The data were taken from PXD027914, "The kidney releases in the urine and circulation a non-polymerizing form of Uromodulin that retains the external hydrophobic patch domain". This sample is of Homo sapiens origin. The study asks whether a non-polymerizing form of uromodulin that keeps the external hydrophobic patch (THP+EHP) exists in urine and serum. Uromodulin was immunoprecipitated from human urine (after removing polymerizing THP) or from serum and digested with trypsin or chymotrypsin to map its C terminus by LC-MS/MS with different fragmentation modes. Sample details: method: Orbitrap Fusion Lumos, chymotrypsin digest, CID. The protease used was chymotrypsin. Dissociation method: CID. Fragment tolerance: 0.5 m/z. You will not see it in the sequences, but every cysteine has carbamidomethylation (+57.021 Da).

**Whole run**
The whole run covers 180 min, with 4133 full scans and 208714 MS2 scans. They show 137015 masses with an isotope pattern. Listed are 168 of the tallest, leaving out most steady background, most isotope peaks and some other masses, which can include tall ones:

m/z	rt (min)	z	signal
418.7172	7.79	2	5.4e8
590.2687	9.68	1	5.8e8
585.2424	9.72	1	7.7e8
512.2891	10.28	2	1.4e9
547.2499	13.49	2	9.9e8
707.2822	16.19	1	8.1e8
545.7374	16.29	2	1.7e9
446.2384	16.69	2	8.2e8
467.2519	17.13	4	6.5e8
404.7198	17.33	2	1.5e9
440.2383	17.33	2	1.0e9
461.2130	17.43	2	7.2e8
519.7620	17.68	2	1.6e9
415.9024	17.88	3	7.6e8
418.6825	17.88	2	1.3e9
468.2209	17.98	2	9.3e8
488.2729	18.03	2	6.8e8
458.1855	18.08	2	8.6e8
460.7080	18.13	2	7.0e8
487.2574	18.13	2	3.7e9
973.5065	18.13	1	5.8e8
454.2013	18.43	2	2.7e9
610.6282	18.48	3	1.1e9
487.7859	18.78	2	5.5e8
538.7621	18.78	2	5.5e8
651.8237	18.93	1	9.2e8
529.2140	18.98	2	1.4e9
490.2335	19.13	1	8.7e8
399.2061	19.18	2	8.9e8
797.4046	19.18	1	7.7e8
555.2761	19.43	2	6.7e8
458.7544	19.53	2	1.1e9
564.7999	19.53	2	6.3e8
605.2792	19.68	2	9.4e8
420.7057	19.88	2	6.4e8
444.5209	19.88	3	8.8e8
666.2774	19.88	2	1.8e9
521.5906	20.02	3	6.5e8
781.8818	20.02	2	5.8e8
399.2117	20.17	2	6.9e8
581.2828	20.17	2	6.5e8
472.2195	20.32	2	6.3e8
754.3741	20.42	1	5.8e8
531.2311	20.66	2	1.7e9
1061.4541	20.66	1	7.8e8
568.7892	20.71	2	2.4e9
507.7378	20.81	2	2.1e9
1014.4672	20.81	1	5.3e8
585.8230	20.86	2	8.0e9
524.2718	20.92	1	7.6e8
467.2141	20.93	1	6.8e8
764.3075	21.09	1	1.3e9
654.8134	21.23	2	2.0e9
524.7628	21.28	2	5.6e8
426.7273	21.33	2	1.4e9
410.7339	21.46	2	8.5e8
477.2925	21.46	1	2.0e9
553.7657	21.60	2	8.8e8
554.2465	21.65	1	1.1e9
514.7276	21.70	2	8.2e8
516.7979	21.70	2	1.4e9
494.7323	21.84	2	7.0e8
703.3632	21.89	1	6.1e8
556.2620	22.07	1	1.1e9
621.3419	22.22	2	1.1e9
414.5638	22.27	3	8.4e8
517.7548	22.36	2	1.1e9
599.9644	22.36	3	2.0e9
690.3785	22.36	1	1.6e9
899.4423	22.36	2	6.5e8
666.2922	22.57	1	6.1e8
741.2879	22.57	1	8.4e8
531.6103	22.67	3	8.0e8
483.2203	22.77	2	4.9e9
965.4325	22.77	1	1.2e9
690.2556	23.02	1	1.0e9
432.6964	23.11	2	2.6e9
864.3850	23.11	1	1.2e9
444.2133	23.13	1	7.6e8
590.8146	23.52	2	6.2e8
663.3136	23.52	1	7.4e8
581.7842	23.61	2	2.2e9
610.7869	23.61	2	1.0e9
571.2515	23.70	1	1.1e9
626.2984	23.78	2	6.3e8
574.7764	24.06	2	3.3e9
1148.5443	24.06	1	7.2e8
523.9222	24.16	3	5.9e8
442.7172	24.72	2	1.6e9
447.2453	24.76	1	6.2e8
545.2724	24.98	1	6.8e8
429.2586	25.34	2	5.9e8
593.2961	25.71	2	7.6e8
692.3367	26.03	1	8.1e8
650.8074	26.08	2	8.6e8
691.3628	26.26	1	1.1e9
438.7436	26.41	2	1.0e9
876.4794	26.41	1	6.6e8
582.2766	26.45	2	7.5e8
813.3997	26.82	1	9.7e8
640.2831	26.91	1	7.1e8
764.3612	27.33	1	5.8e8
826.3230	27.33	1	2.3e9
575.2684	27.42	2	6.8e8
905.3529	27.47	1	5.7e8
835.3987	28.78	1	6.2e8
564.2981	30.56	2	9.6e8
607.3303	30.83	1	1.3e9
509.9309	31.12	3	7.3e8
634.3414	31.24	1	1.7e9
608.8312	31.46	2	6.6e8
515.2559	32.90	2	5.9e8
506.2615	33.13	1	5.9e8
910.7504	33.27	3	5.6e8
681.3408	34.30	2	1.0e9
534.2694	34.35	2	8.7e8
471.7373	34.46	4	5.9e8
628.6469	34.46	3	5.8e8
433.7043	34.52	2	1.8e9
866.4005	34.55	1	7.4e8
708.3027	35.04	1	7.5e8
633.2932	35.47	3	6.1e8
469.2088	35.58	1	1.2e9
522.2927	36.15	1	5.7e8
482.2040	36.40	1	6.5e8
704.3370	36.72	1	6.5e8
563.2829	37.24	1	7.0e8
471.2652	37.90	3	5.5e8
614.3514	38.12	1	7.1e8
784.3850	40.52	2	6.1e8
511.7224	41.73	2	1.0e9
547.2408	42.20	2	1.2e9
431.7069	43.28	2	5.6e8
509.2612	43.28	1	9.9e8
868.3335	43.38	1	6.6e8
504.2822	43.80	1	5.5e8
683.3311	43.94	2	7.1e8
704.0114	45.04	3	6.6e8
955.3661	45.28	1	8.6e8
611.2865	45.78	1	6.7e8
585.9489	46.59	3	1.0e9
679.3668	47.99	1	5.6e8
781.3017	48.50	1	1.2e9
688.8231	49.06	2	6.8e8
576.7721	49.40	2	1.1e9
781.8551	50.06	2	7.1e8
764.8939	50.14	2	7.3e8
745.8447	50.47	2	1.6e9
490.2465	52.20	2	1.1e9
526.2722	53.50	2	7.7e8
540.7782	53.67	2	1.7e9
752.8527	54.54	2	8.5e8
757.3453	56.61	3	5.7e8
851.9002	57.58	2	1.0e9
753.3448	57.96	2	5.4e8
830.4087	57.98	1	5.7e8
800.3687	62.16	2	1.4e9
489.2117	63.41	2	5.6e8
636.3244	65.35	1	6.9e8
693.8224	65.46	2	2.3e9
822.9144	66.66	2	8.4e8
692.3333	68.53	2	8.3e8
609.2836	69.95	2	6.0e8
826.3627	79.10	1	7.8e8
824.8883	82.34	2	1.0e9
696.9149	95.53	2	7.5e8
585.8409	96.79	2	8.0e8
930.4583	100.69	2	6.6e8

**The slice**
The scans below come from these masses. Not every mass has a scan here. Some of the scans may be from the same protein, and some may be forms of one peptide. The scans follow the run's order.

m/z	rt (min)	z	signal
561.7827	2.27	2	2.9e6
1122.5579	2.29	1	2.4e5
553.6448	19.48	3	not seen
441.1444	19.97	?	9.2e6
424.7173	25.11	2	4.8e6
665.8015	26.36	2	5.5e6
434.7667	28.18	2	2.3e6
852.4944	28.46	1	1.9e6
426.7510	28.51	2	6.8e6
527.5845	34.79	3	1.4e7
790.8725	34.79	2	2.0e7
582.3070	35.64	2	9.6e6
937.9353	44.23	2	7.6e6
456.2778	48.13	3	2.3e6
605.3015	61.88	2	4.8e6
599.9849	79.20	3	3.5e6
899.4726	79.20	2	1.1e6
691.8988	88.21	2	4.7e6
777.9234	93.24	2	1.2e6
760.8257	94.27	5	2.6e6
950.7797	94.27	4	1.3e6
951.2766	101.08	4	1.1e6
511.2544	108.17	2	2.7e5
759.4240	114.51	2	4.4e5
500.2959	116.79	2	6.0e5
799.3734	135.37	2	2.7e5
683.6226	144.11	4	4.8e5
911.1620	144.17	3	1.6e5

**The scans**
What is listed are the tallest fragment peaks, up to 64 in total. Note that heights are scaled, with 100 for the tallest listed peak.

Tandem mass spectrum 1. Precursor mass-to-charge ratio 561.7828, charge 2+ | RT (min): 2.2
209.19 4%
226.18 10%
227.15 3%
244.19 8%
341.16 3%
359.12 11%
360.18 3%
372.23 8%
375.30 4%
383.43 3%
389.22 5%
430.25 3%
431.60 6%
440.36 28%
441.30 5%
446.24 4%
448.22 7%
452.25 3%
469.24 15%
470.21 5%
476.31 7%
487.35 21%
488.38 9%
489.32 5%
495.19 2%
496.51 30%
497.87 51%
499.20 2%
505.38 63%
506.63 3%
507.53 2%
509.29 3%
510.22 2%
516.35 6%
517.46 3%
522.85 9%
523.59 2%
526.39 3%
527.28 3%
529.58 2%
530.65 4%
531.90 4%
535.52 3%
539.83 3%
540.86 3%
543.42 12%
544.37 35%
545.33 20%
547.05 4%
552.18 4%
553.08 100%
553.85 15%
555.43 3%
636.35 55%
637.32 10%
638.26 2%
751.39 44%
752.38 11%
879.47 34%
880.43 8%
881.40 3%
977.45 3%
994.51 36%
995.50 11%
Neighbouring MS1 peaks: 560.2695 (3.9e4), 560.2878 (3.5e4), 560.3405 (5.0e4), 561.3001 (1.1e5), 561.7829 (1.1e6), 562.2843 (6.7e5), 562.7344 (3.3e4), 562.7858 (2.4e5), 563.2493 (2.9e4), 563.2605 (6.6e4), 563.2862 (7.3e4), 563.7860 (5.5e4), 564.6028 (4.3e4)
Ions assigned: 375.30 y3 +SRL; 476.31 y4 +T; 636.35 y5 +C; 751.39 y6 +N[Deamidated]; 879.47 y7 +K; 440.36 y7^2; 994.51 y8 +D; 497.87 y8^2; 244.19 b2 +KD; 372.23 b3 +K; 487.35 b4 +N[Deamidated]; 496.51 b8^2; 977.45 y8-NH3; 226.18 b2-H2O; 469.24 b4-H2O; 553.08 precursor-H2O^2; 488.38 b4+i; 637.32 y5+i; 752.38 y6+i; 880.43 y7+i; 995.50 y8+i
Sequences that fit:
1. KDKN[Deamidated]CTSRL (near certain, 99%)

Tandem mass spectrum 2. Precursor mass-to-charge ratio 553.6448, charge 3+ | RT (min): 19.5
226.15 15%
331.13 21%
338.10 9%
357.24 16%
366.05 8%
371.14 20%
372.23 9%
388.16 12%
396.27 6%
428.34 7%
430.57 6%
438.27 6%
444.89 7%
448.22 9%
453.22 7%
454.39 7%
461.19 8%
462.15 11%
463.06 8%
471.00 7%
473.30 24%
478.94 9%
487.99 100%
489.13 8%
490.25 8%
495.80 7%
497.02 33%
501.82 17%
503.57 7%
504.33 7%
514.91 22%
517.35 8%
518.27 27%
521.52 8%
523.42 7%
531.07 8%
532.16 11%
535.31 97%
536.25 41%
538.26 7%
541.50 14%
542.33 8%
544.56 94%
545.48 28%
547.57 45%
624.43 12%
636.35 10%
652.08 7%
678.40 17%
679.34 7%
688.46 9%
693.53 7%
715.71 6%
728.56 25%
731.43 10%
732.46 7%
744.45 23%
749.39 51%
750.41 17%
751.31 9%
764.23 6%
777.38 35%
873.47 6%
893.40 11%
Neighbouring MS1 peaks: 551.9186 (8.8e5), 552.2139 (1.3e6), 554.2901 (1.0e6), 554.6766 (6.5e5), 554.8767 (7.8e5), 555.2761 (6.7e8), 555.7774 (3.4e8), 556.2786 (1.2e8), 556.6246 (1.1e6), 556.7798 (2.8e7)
Ions assigned: -
Sequences that fit: no confident match

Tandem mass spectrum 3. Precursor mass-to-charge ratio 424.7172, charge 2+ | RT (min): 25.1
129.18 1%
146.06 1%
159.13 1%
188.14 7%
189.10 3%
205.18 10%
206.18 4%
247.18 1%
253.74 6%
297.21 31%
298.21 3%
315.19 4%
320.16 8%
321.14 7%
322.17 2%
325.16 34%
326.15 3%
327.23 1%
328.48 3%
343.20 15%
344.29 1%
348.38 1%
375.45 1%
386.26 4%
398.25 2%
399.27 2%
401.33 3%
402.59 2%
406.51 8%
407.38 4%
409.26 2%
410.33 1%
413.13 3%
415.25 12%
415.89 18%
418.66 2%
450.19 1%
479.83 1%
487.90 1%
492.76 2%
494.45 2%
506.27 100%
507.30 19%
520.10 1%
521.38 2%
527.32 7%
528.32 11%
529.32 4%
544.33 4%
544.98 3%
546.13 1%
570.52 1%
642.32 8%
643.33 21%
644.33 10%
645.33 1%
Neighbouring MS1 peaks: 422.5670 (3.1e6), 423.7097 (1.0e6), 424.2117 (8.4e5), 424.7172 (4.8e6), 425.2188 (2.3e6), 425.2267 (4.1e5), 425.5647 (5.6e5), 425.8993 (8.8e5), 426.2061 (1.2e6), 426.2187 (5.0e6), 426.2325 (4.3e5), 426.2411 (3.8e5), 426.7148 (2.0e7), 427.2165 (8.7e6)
Ions assigned: 506.27 y4; 253.74 y4^2; 343.20 b4; 527.32 b6 +PS; 325.16 b4-H2O; 315.19 a4; 415.89 precursor-H2O^2; 507.30 y4+i
Sequences that fit:
1. ADGVPSRF (likely, 70%)
2. other (long shot, 30%)

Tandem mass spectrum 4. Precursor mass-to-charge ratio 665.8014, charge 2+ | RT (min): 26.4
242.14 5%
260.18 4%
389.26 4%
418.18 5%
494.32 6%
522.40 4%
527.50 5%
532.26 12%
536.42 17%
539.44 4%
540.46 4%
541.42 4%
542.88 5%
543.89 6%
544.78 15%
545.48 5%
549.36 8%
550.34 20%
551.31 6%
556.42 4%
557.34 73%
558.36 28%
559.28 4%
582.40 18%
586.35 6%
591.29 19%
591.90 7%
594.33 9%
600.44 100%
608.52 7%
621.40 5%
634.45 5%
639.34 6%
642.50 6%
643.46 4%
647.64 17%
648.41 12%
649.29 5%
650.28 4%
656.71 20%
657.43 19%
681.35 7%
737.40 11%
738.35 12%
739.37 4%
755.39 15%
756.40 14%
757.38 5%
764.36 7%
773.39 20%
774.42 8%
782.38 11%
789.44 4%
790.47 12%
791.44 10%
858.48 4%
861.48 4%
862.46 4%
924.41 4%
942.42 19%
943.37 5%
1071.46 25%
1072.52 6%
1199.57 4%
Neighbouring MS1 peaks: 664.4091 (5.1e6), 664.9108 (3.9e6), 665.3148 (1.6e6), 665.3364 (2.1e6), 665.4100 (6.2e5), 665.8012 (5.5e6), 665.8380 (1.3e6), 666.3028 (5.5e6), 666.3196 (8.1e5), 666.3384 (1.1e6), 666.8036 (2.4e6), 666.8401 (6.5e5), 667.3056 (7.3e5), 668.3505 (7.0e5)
Ions assigned: 260.18 y2 +QL; 389.26 y3 +E; 549.36 y4 +C; 737.40 y6 +ST; 594.33 b5; 681.35 b6 +S; 782.38 b7 +T; 942.42 b8 +C; 1071.46 b9 +E; 536.42 b9^2; 1199.57 b10 +Q; 600.44 b10^2; 242.14 y2-H2O; 532.26 y4-NH3; 764.36 b7-H2O; 924.41 b8-H2O; 656.71 precursor-H2O^2; 943.37 b8+i; 1072.52 b9+i
Sequences that fit:
1. VIHN[Deamidated]ESTCEQL (likely, 80%)
2. other (long shot, 20%)

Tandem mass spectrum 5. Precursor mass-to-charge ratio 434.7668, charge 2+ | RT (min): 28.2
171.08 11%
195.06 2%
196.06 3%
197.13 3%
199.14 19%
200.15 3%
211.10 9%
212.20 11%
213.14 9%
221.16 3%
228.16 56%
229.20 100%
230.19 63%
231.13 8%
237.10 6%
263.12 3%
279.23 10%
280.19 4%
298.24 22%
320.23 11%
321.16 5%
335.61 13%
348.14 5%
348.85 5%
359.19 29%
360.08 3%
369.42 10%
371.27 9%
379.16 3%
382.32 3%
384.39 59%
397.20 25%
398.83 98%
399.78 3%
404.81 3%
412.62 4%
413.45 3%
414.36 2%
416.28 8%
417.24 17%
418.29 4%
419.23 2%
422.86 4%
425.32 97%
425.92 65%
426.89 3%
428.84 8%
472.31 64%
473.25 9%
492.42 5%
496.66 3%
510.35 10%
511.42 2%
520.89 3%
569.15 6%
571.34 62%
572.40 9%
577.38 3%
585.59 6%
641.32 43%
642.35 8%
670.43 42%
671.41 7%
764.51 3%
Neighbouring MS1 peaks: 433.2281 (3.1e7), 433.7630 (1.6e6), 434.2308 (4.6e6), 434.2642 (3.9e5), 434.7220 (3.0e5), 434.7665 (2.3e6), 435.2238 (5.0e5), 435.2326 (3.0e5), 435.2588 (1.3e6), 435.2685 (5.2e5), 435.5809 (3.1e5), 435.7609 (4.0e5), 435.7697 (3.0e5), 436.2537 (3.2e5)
Ions assigned: 359.19 y3 +PRS; 472.31 y4 +L; 571.34 y5 +V; 670.43 y6 +V; 384.39 y7^2 +P; 199.14 b2 +TP; 298.24 b3 +V; 397.20 b4 +V; 510.35 b5 +L; 379.16 b4-H2O; 492.42 b5-H2O; 171.08 a2; 425.32 precursor-H2O^2; 360.08 y3+i; 473.25 y4+i; 511.42 b5+i; 572.40 y5+i; 671.41 y6+i
Sequences that fit:
1. TPVVLPRS (near certain, 99%)

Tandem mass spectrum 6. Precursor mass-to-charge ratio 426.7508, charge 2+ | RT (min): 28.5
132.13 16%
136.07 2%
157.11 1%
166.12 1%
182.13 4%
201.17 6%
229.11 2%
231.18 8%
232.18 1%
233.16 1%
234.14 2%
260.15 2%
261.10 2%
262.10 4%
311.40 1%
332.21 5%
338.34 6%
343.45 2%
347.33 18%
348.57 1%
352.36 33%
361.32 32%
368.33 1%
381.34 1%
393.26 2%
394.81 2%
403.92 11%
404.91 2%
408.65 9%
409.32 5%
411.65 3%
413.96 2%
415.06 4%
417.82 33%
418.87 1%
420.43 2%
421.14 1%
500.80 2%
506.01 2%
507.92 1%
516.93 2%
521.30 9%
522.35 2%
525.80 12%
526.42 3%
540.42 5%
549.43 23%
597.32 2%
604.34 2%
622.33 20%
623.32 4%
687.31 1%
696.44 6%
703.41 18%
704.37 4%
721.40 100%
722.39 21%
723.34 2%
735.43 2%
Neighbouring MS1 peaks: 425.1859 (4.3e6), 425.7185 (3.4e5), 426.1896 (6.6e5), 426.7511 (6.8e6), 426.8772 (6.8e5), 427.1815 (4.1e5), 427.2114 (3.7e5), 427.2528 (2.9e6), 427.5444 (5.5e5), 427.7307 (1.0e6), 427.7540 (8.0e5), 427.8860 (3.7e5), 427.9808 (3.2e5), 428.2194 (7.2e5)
Ions assigned: 132.13 y1 +L; 231.18 y2 +V; 332.21 y3 +T; 696.44 y7; 521.30 b6; 622.33 b7 +T; 721.40 b8 +V; 361.32 b8^2; 604.34 b7-H2O; 703.41 b8-H2O; 352.36 b8-H2O^2; 417.82 precursor-H2O^2; 522.35 b6+i; 623.32 b7+i; 704.37 b8-H2O+i; 722.39 b8+i
Sequences that fit:
1. GVVHGATVL (near certain, 99%)

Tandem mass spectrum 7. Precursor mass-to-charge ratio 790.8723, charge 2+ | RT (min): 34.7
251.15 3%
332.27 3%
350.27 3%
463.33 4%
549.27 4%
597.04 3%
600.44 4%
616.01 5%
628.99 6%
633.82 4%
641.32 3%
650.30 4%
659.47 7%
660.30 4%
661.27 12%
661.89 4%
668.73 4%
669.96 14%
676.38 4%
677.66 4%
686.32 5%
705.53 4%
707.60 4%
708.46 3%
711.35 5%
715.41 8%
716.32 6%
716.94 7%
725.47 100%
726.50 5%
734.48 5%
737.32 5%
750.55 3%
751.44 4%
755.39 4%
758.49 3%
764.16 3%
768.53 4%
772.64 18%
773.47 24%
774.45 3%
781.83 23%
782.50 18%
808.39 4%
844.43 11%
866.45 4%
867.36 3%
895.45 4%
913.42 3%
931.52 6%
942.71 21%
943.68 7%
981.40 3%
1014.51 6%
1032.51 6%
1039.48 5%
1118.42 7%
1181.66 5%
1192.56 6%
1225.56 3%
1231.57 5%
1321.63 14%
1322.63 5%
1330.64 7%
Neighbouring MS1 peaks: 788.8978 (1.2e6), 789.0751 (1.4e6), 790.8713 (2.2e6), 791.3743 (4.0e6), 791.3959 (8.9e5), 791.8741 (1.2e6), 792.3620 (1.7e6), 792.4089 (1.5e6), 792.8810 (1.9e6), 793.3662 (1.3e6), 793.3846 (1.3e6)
Ions assigned: 549.27 y4; 650.30 y5 +T; 737.32 y6 +S; 866.45 y7 +E; 981.40 y8 +N[Deamidated]; 1118.42 y9 +H; 1231.57 y10 +I; 1330.64 y11 +V; 251.15 b2 +HL; 350.27 b3 +V; 463.33 b4 +I; 600.44 b5 +H; 715.41 b6 +N[Deamidated]; 844.43 b7 +E; 931.52 b8 +S; 1032.51 b9 +T; 1192.56 b10 +C; 1321.63 b11 +E; 661.27 b11^2; 725.47 b12^2 +Q; 332.27 b3-H2O; 913.42 b8-H2O; 1014.51 b9-H2O; 781.83 precursor-H2O^2; 1322.63 b11+i
Sequences that fit:
1. HLVIHN[Deamidated]ESTCEQL (near certain, 99%)

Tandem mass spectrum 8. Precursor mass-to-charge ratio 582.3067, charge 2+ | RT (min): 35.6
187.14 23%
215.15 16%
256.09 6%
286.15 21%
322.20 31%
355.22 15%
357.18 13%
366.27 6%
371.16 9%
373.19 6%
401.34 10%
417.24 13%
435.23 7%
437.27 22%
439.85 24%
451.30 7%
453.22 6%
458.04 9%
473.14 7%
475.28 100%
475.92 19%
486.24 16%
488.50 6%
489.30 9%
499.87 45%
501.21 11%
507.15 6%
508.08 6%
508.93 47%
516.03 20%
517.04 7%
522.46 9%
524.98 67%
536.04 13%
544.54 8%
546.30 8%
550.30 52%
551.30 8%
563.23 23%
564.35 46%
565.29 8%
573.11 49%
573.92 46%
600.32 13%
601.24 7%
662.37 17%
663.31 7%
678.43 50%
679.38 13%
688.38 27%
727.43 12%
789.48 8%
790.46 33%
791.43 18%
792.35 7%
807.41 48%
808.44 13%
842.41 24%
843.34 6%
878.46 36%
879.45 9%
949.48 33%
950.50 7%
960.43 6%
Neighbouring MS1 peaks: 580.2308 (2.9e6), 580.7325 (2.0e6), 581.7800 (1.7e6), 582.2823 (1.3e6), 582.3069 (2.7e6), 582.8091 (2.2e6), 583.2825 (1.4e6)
Ions assigned: 322.20 y2 +RF; 437.27 y3 +D; 550.30 y4 +I; 678.43 y5 +K; 807.41 y6 +E; 878.46 y7 +A; 439.85 y7^2; 949.48 y8 +A; 475.28 y8^2; 524.98 y9^2 +V; 215.15 b2 +DV; 286.15 b3 +A; 357.18 b4 +A; 486.24 b5 +E; 727.43 b7 +KI; 842.41 b8 +D; 499.87 b9^2 +R; 789.48 y6-H2O; 790.46 y6-NH3; 187.14 a2; 573.11 precursor-H2O^2; 551.30 y4+i; 679.38 y5+i; 791.43 y6-NH3+i; 808.44 y6+i; 843.34 b8+i; 879.45 y7+i; 950.50 y8+i
Sequences that fit:
1. DVAAEKIDRF (near certain, 99%)

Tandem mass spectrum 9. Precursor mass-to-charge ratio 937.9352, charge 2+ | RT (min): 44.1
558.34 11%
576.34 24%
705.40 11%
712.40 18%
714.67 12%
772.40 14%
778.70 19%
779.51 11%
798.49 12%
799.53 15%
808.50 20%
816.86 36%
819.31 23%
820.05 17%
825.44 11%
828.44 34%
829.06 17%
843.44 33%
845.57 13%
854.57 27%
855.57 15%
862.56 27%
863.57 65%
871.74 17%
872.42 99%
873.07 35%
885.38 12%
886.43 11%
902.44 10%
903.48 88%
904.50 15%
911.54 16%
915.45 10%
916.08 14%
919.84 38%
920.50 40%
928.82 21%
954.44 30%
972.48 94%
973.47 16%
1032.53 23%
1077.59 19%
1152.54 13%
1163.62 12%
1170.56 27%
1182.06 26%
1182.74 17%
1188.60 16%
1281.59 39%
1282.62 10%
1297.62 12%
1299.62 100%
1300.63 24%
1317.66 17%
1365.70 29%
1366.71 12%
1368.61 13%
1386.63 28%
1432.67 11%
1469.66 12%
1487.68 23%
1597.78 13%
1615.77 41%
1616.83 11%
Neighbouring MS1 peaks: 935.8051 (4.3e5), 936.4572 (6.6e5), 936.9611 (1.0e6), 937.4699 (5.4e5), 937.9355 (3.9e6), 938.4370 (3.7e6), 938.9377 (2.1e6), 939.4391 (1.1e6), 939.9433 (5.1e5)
Ions assigned: 576.34 y5; 705.40 y6 +E; 903.48 y8 +PT; 1032.53 y9 +E; 1188.60 y10 +R; 1317.66 y11 +E; 1432.67 y12 +D; 816.86 y14^2 +EA; 843.44 b7; 972.48 b8 +E; 1170.56 b10 +PT; 1299.62 b11 +E; 1386.63 b12 +S; 1487.68 b13 +T; 1615.77 b14 +Q; 872.42 b15^2 +Q; 825.44 b7-H2O; 954.44 b8-H2O; 1152.54 b10-H2O; 1281.59 b11-H2O; 1368.61 b12-H2O; 1469.66 b13-H2O; 1597.78 b14-H2O; 558.34 b5 or y5-H2O; 928.82 precursor-H2O^2; 904.50 y8+i; 973.47 b8+i; 1616.83 b14+i
Sequences that fit:
1. ELEADEREPTESTQQL (near certain, 99%)

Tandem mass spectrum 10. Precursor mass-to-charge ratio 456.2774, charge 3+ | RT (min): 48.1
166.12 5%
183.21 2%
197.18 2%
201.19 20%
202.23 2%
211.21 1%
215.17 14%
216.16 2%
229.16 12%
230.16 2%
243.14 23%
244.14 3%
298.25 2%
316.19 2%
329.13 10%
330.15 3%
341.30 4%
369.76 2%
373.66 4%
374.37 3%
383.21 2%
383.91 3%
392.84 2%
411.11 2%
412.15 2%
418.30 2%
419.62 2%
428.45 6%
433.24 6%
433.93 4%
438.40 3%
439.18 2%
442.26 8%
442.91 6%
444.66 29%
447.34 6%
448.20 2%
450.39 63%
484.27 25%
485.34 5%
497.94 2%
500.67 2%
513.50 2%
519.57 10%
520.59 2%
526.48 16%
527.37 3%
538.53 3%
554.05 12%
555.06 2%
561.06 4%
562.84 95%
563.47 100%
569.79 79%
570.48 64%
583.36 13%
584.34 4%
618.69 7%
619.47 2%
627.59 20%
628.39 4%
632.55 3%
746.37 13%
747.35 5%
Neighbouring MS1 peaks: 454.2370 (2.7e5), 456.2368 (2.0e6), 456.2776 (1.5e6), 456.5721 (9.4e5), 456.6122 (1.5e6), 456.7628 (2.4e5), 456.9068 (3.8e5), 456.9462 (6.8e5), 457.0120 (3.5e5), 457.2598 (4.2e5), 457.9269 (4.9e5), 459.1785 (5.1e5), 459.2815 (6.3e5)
Ions assigned: 484.27 y4; 583.36 y5 +V; 519.57 y10^2; 562.84 y11^2 +S; 627.59 y12^2 +E; 243.14 b2 +LE; 201.19 b4^2 +SA; 392.84 b8^2; 442.26 b9^2 +V; 554.05 y11-H2O^2; 215.17 a2; 450.39 precursor-H2O^3; 485.34 y4+i; 584.34 y5+i
Sequences that fit:
1. LESAGARVVPVRL (near certain, 99%)

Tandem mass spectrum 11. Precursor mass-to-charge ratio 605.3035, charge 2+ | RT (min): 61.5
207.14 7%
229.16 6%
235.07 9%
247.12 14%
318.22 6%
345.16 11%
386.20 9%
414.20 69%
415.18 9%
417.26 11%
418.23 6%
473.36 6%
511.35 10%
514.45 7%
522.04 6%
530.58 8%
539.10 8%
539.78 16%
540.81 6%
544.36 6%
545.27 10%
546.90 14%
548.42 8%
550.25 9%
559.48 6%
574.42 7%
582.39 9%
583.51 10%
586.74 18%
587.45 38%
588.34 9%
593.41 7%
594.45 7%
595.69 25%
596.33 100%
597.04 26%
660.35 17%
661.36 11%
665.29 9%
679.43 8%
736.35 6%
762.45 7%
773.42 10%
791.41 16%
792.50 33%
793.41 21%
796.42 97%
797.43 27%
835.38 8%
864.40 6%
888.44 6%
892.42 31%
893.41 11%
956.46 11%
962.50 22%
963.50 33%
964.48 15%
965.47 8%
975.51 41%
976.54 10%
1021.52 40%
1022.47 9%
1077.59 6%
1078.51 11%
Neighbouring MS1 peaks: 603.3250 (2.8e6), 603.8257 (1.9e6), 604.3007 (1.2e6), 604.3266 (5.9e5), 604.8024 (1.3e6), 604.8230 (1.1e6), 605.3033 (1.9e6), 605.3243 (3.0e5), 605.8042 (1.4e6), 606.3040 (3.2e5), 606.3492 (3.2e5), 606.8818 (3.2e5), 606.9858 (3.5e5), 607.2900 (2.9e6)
Ions assigned: 318.22 y3 +EGL; 417.26 y4 +V; 545.27 y5 +K; 660.35 y6 +D; 773.42 y7 +L; 888.44 y8 +D; 975.51 y9 +S; 235.07 b2 +YA; 550.25 b5 +SDL; 665.29 b6 +D; 793.41 b7 +K; 892.42 b8 +V; 1021.52 b9 +E; 511.35 b9^2; 1078.51 b10 +G; 539.78 b10^2; 207.14 a2; 864.40 a8; 596.33 precursor-H2O^2; 893.41 b8+i; 976.54 y9+i; 1022.47 b9+i
Sequences that fit:
1. YASDLDKVEGL (near certain, 99%)

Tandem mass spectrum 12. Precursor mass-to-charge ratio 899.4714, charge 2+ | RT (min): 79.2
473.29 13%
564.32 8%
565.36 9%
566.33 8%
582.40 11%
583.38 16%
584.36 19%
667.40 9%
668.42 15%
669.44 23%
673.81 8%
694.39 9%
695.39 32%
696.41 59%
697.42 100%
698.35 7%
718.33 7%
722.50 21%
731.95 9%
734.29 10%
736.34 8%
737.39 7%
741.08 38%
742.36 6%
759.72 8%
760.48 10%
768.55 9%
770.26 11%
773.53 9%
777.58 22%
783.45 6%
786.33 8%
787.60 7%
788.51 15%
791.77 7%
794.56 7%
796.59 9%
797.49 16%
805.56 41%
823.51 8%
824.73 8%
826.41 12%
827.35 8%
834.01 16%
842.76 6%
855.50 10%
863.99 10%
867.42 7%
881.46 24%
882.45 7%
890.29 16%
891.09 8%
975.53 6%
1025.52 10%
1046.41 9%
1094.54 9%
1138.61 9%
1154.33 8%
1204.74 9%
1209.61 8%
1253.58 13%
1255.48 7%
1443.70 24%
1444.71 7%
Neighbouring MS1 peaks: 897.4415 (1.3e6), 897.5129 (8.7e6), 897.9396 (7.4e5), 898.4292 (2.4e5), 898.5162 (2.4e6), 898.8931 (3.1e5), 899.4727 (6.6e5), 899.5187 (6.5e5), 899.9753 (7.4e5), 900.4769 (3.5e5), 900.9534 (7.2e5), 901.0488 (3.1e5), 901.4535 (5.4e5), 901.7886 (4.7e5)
Compared with scan 11, the neutral mass is about 588.34 Da heavier. Shared peaks include scan 11's y7 and y9. Moved by the same mass: that scan's b2 to 823.51 (b7 here), b5 to 1138.61 (b10 here), b6 to 1253.58 (b11 here).
Ions assigned: 773.53 y7; 975.53 y9 +SD; 1046.41 y10 +A; 1209.61 y11 +Y; 673.81 y12^2 +H; 1443.70 y13 +P; 722.50 y13^2; 786.33 y14^2 +Q; 823.51 b7; 1025.52 b9 +SD; 1138.61 b10 +L; 1253.58 b11 +D; 741.08 b13^2 +KV; 734.29 b6-H2O; 805.56 b14^2 or b7-H2O; 834.01 b15^2 or y15-H2O^2; 890.29 precursor-H2O^2; 1444.71 y13+i
Sequences that fit:
1. LIQPHYASDLDKVEGL (near certain, 99%)

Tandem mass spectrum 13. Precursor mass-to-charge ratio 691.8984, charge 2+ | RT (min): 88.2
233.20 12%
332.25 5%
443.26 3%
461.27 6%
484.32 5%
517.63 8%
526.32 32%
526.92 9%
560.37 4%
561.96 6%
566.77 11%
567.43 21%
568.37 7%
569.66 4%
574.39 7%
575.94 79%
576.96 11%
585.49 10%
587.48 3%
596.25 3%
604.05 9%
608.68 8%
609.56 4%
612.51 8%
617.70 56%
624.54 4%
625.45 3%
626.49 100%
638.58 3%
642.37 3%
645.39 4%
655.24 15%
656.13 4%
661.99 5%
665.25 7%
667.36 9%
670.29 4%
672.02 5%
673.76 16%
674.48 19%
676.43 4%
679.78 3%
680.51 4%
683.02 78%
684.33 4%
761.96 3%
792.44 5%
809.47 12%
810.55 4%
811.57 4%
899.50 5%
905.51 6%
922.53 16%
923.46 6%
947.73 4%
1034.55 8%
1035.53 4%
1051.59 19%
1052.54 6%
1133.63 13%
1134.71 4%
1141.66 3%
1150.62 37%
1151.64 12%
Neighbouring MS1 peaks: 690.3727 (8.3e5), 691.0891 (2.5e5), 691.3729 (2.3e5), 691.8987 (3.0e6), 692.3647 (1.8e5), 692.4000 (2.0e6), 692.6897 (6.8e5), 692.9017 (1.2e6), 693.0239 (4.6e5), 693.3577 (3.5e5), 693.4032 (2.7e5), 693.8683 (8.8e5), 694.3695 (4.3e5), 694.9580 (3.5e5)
Ions assigned: 233.20 y2 +TL; 332.25 y3 +V; 461.27 y4 +E; 574.39 y5 +L; 899.50 y8 +PEV; 1141.66 y10 +NK; 484.32 b4; 809.47 b7 +PEV; 922.53 b8 +L; 1051.59 b9 +E; 526.32 b9^2; 1150.62 b10 +V; 575.94 b10^2; 626.49 b11^2 +T; 443.26 y4-H2O; 792.44 b7-NH3; 905.51 b8-NH3; 1034.55 b9-NH3; 1133.63 b10-NH3; 683.02 precursor-H2O^2; 810.55 b7+i; 923.46 b8+i; 1035.53 b9-NH3+i; 1052.54 b9+i; 1134.71 b10-NH3+i; 1151.64 b10+i
Sequences that fit:
1. QLNKPEVLEVTL (near certain, 99%)

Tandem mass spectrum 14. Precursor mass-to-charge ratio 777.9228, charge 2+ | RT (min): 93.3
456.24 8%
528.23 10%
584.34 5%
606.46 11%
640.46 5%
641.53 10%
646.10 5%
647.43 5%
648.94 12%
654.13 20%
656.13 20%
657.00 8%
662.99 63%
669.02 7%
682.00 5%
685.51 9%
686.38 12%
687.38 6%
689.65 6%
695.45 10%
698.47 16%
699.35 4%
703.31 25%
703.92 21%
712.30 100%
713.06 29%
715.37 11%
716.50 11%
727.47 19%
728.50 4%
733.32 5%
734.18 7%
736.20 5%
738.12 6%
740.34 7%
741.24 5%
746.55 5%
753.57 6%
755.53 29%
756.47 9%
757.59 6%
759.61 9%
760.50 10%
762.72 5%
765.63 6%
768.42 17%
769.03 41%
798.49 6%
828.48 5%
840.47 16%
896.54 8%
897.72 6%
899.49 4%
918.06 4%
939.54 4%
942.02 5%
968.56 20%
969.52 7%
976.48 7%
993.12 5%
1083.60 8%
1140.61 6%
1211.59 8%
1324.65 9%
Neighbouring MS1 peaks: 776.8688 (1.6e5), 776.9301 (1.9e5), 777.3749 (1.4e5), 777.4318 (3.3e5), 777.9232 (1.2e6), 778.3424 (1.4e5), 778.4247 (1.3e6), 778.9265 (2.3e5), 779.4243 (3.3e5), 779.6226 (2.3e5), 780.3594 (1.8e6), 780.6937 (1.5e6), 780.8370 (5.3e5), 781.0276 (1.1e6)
Ions assigned: 715.37 y6; 828.48 y7 +L; 899.49 y8 +A; 528.23 b5; 727.47 b7 +KA; 840.47 b8 +L; 968.56 b9 +Q; 1083.60 b10 +D; 1211.59 b11 +Q; 606.46 b11^2; 1324.65 b12 +L; 662.99 b12^2; 712.30 b13^2 +V; 698.47 y6-NH3; 769.03 precursor-H2O^2; 728.50 b7+i; 969.52 b9+i
Sequences that fit:
1. SPVDEKALQDQLVL (near certain, 99%)

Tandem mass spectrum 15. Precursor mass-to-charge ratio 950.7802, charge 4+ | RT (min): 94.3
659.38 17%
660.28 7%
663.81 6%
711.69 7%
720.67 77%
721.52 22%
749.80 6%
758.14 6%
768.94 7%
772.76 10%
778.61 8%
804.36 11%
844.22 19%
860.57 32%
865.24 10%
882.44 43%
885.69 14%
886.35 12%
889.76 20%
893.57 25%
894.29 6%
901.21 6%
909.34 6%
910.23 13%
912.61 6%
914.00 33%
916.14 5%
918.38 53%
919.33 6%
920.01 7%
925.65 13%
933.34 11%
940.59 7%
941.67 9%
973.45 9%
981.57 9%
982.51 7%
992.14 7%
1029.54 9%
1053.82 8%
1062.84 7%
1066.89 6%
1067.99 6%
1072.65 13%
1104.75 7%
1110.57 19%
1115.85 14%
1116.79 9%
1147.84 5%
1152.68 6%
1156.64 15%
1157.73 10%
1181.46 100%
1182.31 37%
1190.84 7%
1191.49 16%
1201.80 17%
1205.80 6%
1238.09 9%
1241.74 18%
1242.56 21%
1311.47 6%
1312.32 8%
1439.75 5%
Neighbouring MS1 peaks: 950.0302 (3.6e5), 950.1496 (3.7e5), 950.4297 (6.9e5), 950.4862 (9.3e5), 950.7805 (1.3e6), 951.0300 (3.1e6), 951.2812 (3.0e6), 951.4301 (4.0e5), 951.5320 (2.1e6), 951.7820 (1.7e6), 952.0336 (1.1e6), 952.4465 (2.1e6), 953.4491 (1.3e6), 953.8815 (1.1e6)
Ions assigned: 1156.64 y10; 992.14 y18^2; 1181.46 y22^2; 1311.47 y24^2 +FI; 1115.85 y31^3; 981.57 b10; 1439.75 b14; 720.67 b14^2; 804.36 b16^2 +PA; 973.45 b19^2 +PIQ; 882.44 b26^3; 1029.54 b30^3; 1110.57 b32^3 +QD; 982.51 b10+i; 1157.73 y10+i
Sequences that fit:
1. AKANAGKPKDPTFIPAPIQAKTSPVDEKALQDQLVL (near certain, 99%)

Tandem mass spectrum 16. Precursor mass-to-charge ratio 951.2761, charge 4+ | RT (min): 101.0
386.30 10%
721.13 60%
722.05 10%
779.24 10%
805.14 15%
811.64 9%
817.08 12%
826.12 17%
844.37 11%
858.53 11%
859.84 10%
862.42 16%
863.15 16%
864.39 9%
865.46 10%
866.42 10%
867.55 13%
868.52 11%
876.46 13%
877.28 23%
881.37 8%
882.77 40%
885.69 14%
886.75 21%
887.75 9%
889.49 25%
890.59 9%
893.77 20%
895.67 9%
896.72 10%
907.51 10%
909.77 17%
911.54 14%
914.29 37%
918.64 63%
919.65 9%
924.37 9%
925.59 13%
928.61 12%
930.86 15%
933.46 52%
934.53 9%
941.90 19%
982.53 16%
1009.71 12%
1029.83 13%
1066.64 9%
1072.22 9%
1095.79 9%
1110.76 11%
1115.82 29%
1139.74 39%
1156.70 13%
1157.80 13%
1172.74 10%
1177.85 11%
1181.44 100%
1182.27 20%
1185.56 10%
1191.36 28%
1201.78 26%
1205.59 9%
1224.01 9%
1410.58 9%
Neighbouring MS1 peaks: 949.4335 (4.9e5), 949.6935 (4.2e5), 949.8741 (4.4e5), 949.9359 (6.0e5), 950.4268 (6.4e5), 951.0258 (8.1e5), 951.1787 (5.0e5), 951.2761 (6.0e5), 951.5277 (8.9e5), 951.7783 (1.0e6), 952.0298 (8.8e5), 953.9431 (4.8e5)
Ions assigned: 1156.70 y10; 1181.44 y22^2; 1410.58 y26^2; 1177.85 y33^3; 386.30 b4; 867.55 b9; 982.53 b10 +D; 721.13 b14^2; 805.14 b16^2 +PA; 1009.71 b20^2; 882.77 b26^3; 1029.83 b30^3; 1139.74 y32^3 or y10-NH3
Sequences that fit:
1. AKAN[Deamidated]AGKPKDPTFIPAPIQAKTSPVDEKALQDQLVL picked at isotope +1 (very likely, 85%)
2. other (long shot, 15%)

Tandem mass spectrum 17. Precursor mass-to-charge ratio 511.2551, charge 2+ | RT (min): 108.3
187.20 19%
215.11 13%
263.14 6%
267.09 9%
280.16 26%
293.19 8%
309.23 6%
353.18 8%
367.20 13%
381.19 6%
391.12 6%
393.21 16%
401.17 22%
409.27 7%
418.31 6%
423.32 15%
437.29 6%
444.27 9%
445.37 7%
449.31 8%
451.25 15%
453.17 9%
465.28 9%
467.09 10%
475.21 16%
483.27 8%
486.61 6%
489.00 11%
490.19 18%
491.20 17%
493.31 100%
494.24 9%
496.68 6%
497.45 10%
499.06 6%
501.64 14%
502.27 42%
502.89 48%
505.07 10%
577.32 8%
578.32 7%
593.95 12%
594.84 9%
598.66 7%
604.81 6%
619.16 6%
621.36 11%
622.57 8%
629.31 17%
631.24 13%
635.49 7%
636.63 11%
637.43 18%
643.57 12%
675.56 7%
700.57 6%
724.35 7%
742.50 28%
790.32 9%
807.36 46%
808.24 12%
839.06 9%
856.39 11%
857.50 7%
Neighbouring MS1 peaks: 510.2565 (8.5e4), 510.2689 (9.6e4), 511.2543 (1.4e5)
Ions assigned: 280.16 y2 +NM[Oxidation]; 393.21 y3 +L; 621.36 y5 +LD; 807.36 y6 +W; 215.11 b2 +TI; 401.17 b3 +W; 629.31 b5 +LD; 742.50 b6 +L; 856.39 b7 +N; 263.14 y2-NH3; 490.19 y4-H2O; 790.32 y6-NH3; 724.35 b6-H2O; 187.20 a2; 502.27 precursor-H2O^2; 808.24 y6+i; 857.50 b7+i
Sequences that fit:
1. TIWLDLNM[Oxidation] (very likely, 85%)
2. other (long shot, 15%)

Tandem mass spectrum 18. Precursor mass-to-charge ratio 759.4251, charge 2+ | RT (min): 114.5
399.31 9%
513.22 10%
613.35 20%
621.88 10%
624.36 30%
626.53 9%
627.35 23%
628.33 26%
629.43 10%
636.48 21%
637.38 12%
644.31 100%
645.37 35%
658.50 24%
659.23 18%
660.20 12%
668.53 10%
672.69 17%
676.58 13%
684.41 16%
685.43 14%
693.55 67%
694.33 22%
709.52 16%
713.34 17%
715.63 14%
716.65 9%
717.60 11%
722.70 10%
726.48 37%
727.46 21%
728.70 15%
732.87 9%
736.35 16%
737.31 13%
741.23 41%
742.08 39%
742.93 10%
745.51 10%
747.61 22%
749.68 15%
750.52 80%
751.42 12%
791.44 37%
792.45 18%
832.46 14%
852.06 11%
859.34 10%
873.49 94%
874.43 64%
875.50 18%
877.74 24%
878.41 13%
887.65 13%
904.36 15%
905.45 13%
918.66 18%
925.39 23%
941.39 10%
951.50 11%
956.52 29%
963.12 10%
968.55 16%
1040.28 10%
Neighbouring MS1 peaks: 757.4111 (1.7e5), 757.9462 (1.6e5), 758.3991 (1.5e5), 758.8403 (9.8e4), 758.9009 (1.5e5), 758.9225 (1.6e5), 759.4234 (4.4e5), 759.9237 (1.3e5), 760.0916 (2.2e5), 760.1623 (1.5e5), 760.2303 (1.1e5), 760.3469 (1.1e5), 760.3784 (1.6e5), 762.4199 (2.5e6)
Ions assigned: 644.31 y7; 791.44 y8 +F; 613.35 b6; 726.48 b7 +L; 873.49 b8 +F; 693.55 b14^2; 645.37 y7+i; 727.46 b7+i; 792.45 y8+i; 874.43 b8+i
Sequences that fit:
1. KSINGILFPGGSVDL picked at isotope +1 (very likely, 90%)

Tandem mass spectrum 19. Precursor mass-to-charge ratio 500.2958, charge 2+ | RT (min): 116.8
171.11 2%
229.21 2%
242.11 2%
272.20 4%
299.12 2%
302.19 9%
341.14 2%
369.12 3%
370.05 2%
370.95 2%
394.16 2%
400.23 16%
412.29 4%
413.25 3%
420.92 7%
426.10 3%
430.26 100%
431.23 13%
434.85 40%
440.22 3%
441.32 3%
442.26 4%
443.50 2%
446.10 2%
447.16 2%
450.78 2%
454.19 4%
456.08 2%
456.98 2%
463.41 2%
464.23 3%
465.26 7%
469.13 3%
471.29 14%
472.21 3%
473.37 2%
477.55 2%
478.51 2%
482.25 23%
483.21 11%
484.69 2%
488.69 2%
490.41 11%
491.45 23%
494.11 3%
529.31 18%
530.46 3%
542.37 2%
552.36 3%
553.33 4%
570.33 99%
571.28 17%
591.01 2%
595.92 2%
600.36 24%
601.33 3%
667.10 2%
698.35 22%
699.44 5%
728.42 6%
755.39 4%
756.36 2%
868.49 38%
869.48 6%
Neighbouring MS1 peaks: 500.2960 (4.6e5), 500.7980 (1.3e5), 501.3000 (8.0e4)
Ions assigned: 302.19 y3 +GLL; 430.26 y4 +Q; 529.31 y5 +V; 600.36 y6 +A; 728.42 y7 +Q; 272.20 b3 +SAL; 400.23 b4 +Q; 471.29 b5 +A; 570.33 b6 +V; 698.35 b7 +Q; 755.39 b8 +G; 868.49 b9 +L; 412.29 y4-H2O; 454.19 b5-NH3; 552.36 b6-H2O; 553.33 b6-NH3; 542.37 a6; 491.45 precursor-H2O^2; 431.23 y4+i; 472.21 b5+i; 530.46 y5+i; 571.28 b6+i; 601.33 y6+i; 699.44 b7+i; 756.36 b8+i; 869.48 b9+i
Sequences that fit:
1. SALQAVQGLL (near certain, 99%)

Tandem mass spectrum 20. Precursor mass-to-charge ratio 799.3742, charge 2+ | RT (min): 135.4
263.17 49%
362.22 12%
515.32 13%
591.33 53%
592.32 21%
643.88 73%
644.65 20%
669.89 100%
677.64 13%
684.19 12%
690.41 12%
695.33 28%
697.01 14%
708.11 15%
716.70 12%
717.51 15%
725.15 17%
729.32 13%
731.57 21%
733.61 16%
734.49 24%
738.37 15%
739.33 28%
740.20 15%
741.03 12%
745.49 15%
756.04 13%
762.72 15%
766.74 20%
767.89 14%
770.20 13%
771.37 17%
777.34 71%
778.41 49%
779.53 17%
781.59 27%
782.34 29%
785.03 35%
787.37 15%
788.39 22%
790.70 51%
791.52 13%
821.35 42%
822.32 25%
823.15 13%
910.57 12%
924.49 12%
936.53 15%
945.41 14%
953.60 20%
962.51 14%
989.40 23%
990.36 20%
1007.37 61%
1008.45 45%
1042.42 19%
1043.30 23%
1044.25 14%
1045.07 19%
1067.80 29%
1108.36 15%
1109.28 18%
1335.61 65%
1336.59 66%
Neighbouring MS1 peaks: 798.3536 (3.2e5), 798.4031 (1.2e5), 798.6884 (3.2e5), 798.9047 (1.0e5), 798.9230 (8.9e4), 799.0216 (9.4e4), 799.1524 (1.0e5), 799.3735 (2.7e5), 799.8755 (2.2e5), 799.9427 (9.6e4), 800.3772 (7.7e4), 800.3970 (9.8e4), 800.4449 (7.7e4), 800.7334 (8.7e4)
Ions assigned: 263.17 y2 +PF; 362.22 y3 +V; 591.33 y5 +TQ; 690.41 y6 +V; 777.34 y7 +S; 924.49 y8 +F; 821.35 b7; 1007.37 b9 +SV; 1108.36 b10 +T; 1335.61 b12 +QV; 989.40 b9-H2O; 790.70 precursor-H2O^2; 592.32 y5+i; 822.32 b7+i; 1008.45 b9+i; 1336.59 b12+i
Sequences that fit:
1. SDIQDN[Deamidated]FSVTQVPF (likely, 65%)
2. SDIQ[Deamidated]DNFSVTQVPF (long shot, 25%)
These differ only in where the modification sits.

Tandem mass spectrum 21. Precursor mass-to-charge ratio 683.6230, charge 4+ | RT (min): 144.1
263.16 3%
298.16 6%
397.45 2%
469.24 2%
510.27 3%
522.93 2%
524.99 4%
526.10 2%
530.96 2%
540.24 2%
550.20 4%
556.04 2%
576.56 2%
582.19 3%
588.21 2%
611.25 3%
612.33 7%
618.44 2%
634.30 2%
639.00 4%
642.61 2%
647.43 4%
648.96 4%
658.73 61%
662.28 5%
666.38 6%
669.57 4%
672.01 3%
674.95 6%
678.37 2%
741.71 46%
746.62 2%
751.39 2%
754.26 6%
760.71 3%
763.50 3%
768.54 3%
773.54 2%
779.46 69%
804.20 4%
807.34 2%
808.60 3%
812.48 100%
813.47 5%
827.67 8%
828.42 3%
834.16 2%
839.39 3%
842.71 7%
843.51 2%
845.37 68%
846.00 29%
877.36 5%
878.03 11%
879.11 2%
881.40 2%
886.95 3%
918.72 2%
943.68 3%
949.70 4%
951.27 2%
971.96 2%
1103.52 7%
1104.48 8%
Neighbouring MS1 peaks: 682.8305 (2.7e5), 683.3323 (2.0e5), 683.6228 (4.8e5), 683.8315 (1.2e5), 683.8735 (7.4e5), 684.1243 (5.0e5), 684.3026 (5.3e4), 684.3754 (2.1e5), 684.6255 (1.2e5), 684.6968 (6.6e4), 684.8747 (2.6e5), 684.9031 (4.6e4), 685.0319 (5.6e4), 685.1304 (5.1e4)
Against scan 8, the neutral mass is about 1567.86 Da heavier. Recurring here: that scan's y4, y5 and y6.
Ions assigned: 550.20 y4; 678.37 y5 +K; 807.34 y6 +E; 827.67 y14^2; 741.71 y19^3; 779.46 y20^3 +L; 812.48 y21^3 +V; 845.37 y22^3 +V; 298.16 b3 +TPV; 510.27 b5 +VL; 763.50 b7 +PR
Sequences that fit:
1. TPVVLPRSLDFTELDVAAEKIDRF (near certain, 99%)

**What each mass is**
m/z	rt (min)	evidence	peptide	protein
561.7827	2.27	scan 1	KDKN[Deamidated]CTSRL	AGT
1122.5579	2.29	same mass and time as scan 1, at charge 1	KDKN[Deamidated]CTSRL	AGT
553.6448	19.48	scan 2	unknown	-
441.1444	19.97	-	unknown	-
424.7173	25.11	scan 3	ADGVPSRF (uncertain)	-
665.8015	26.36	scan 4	VIHN[Deamidated]ESTCEQL (uncertain)	AGT, if the peptide is right
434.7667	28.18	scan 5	TPVVLPRS	AGT
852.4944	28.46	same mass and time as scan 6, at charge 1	GVVHGATVL	AGT
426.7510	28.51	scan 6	GVVHGATVL	AGT
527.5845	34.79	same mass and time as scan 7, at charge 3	HLVIHN[Deamidated]ESTCEQL	AGT
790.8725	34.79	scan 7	HLVIHN[Deamidated]ESTCEQL	AGT
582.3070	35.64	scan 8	DVAAEKIDRF	AGT
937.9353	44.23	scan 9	ELEADEREPTESTQQL	AGT
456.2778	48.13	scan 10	LESAGARVVPVRL	GGH
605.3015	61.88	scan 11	YASDLDKVEGL	AGT
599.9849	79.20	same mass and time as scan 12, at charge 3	LIQPHYASDLDKVEGL	AGT
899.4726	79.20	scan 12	LIQPHYASDLDKVEGL	AGT
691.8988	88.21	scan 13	QLNKPEVLEVTL	AGT
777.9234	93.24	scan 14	SPVDEKALQDQLVL	AGT
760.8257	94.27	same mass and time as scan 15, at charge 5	AKANAGKPKDPTFIPAPIQAKTSPVDEKALQDQLVL	AGT
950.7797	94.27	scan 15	AKANAGKPKDPTFIPAPIQAKTSPVDEKALQDQLVL	AGT
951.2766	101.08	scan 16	AKAN[Deamidated]AGKPKDPTFIPAPIQAKTSPVDEKALQDQLVL picked at isotope +1	AGT
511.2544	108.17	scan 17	TIWLDLNM[Oxidation]	-
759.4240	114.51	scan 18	KSINGILFPGGSVDL picked at isotope +1	GGH
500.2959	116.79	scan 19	SALQAVQGLL	AGT
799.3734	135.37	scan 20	SDIQDN[Deamidated]FSVTQVPF (site uncertain)	AGT
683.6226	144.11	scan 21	TPVVLPRSLDFTELDVAAEKIDRF	AGT
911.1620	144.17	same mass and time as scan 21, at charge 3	TPVVLPRSLDFTELDVAAEKIDRF	AGT

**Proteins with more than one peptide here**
- Scans 1, 5, 6, 7, 8, 9, 11, 12, 13, 14, 15, 16, 19, 20 and 21: 14 peptides of Angiotensinogen (AGT, P01019). These scans cover residues 33-81, 117-125, 158-166, 173-182, 222-245, 314-327, 335-350 and 422-447 of its 476 residues. Scan 4 may belong here too.
- Scans 10 and 18: 2 peptides of Gamma-glutamyl hydrolase (GGH, Q92820). These scans cover residues 64-76 and 88-102 of its 318 residues.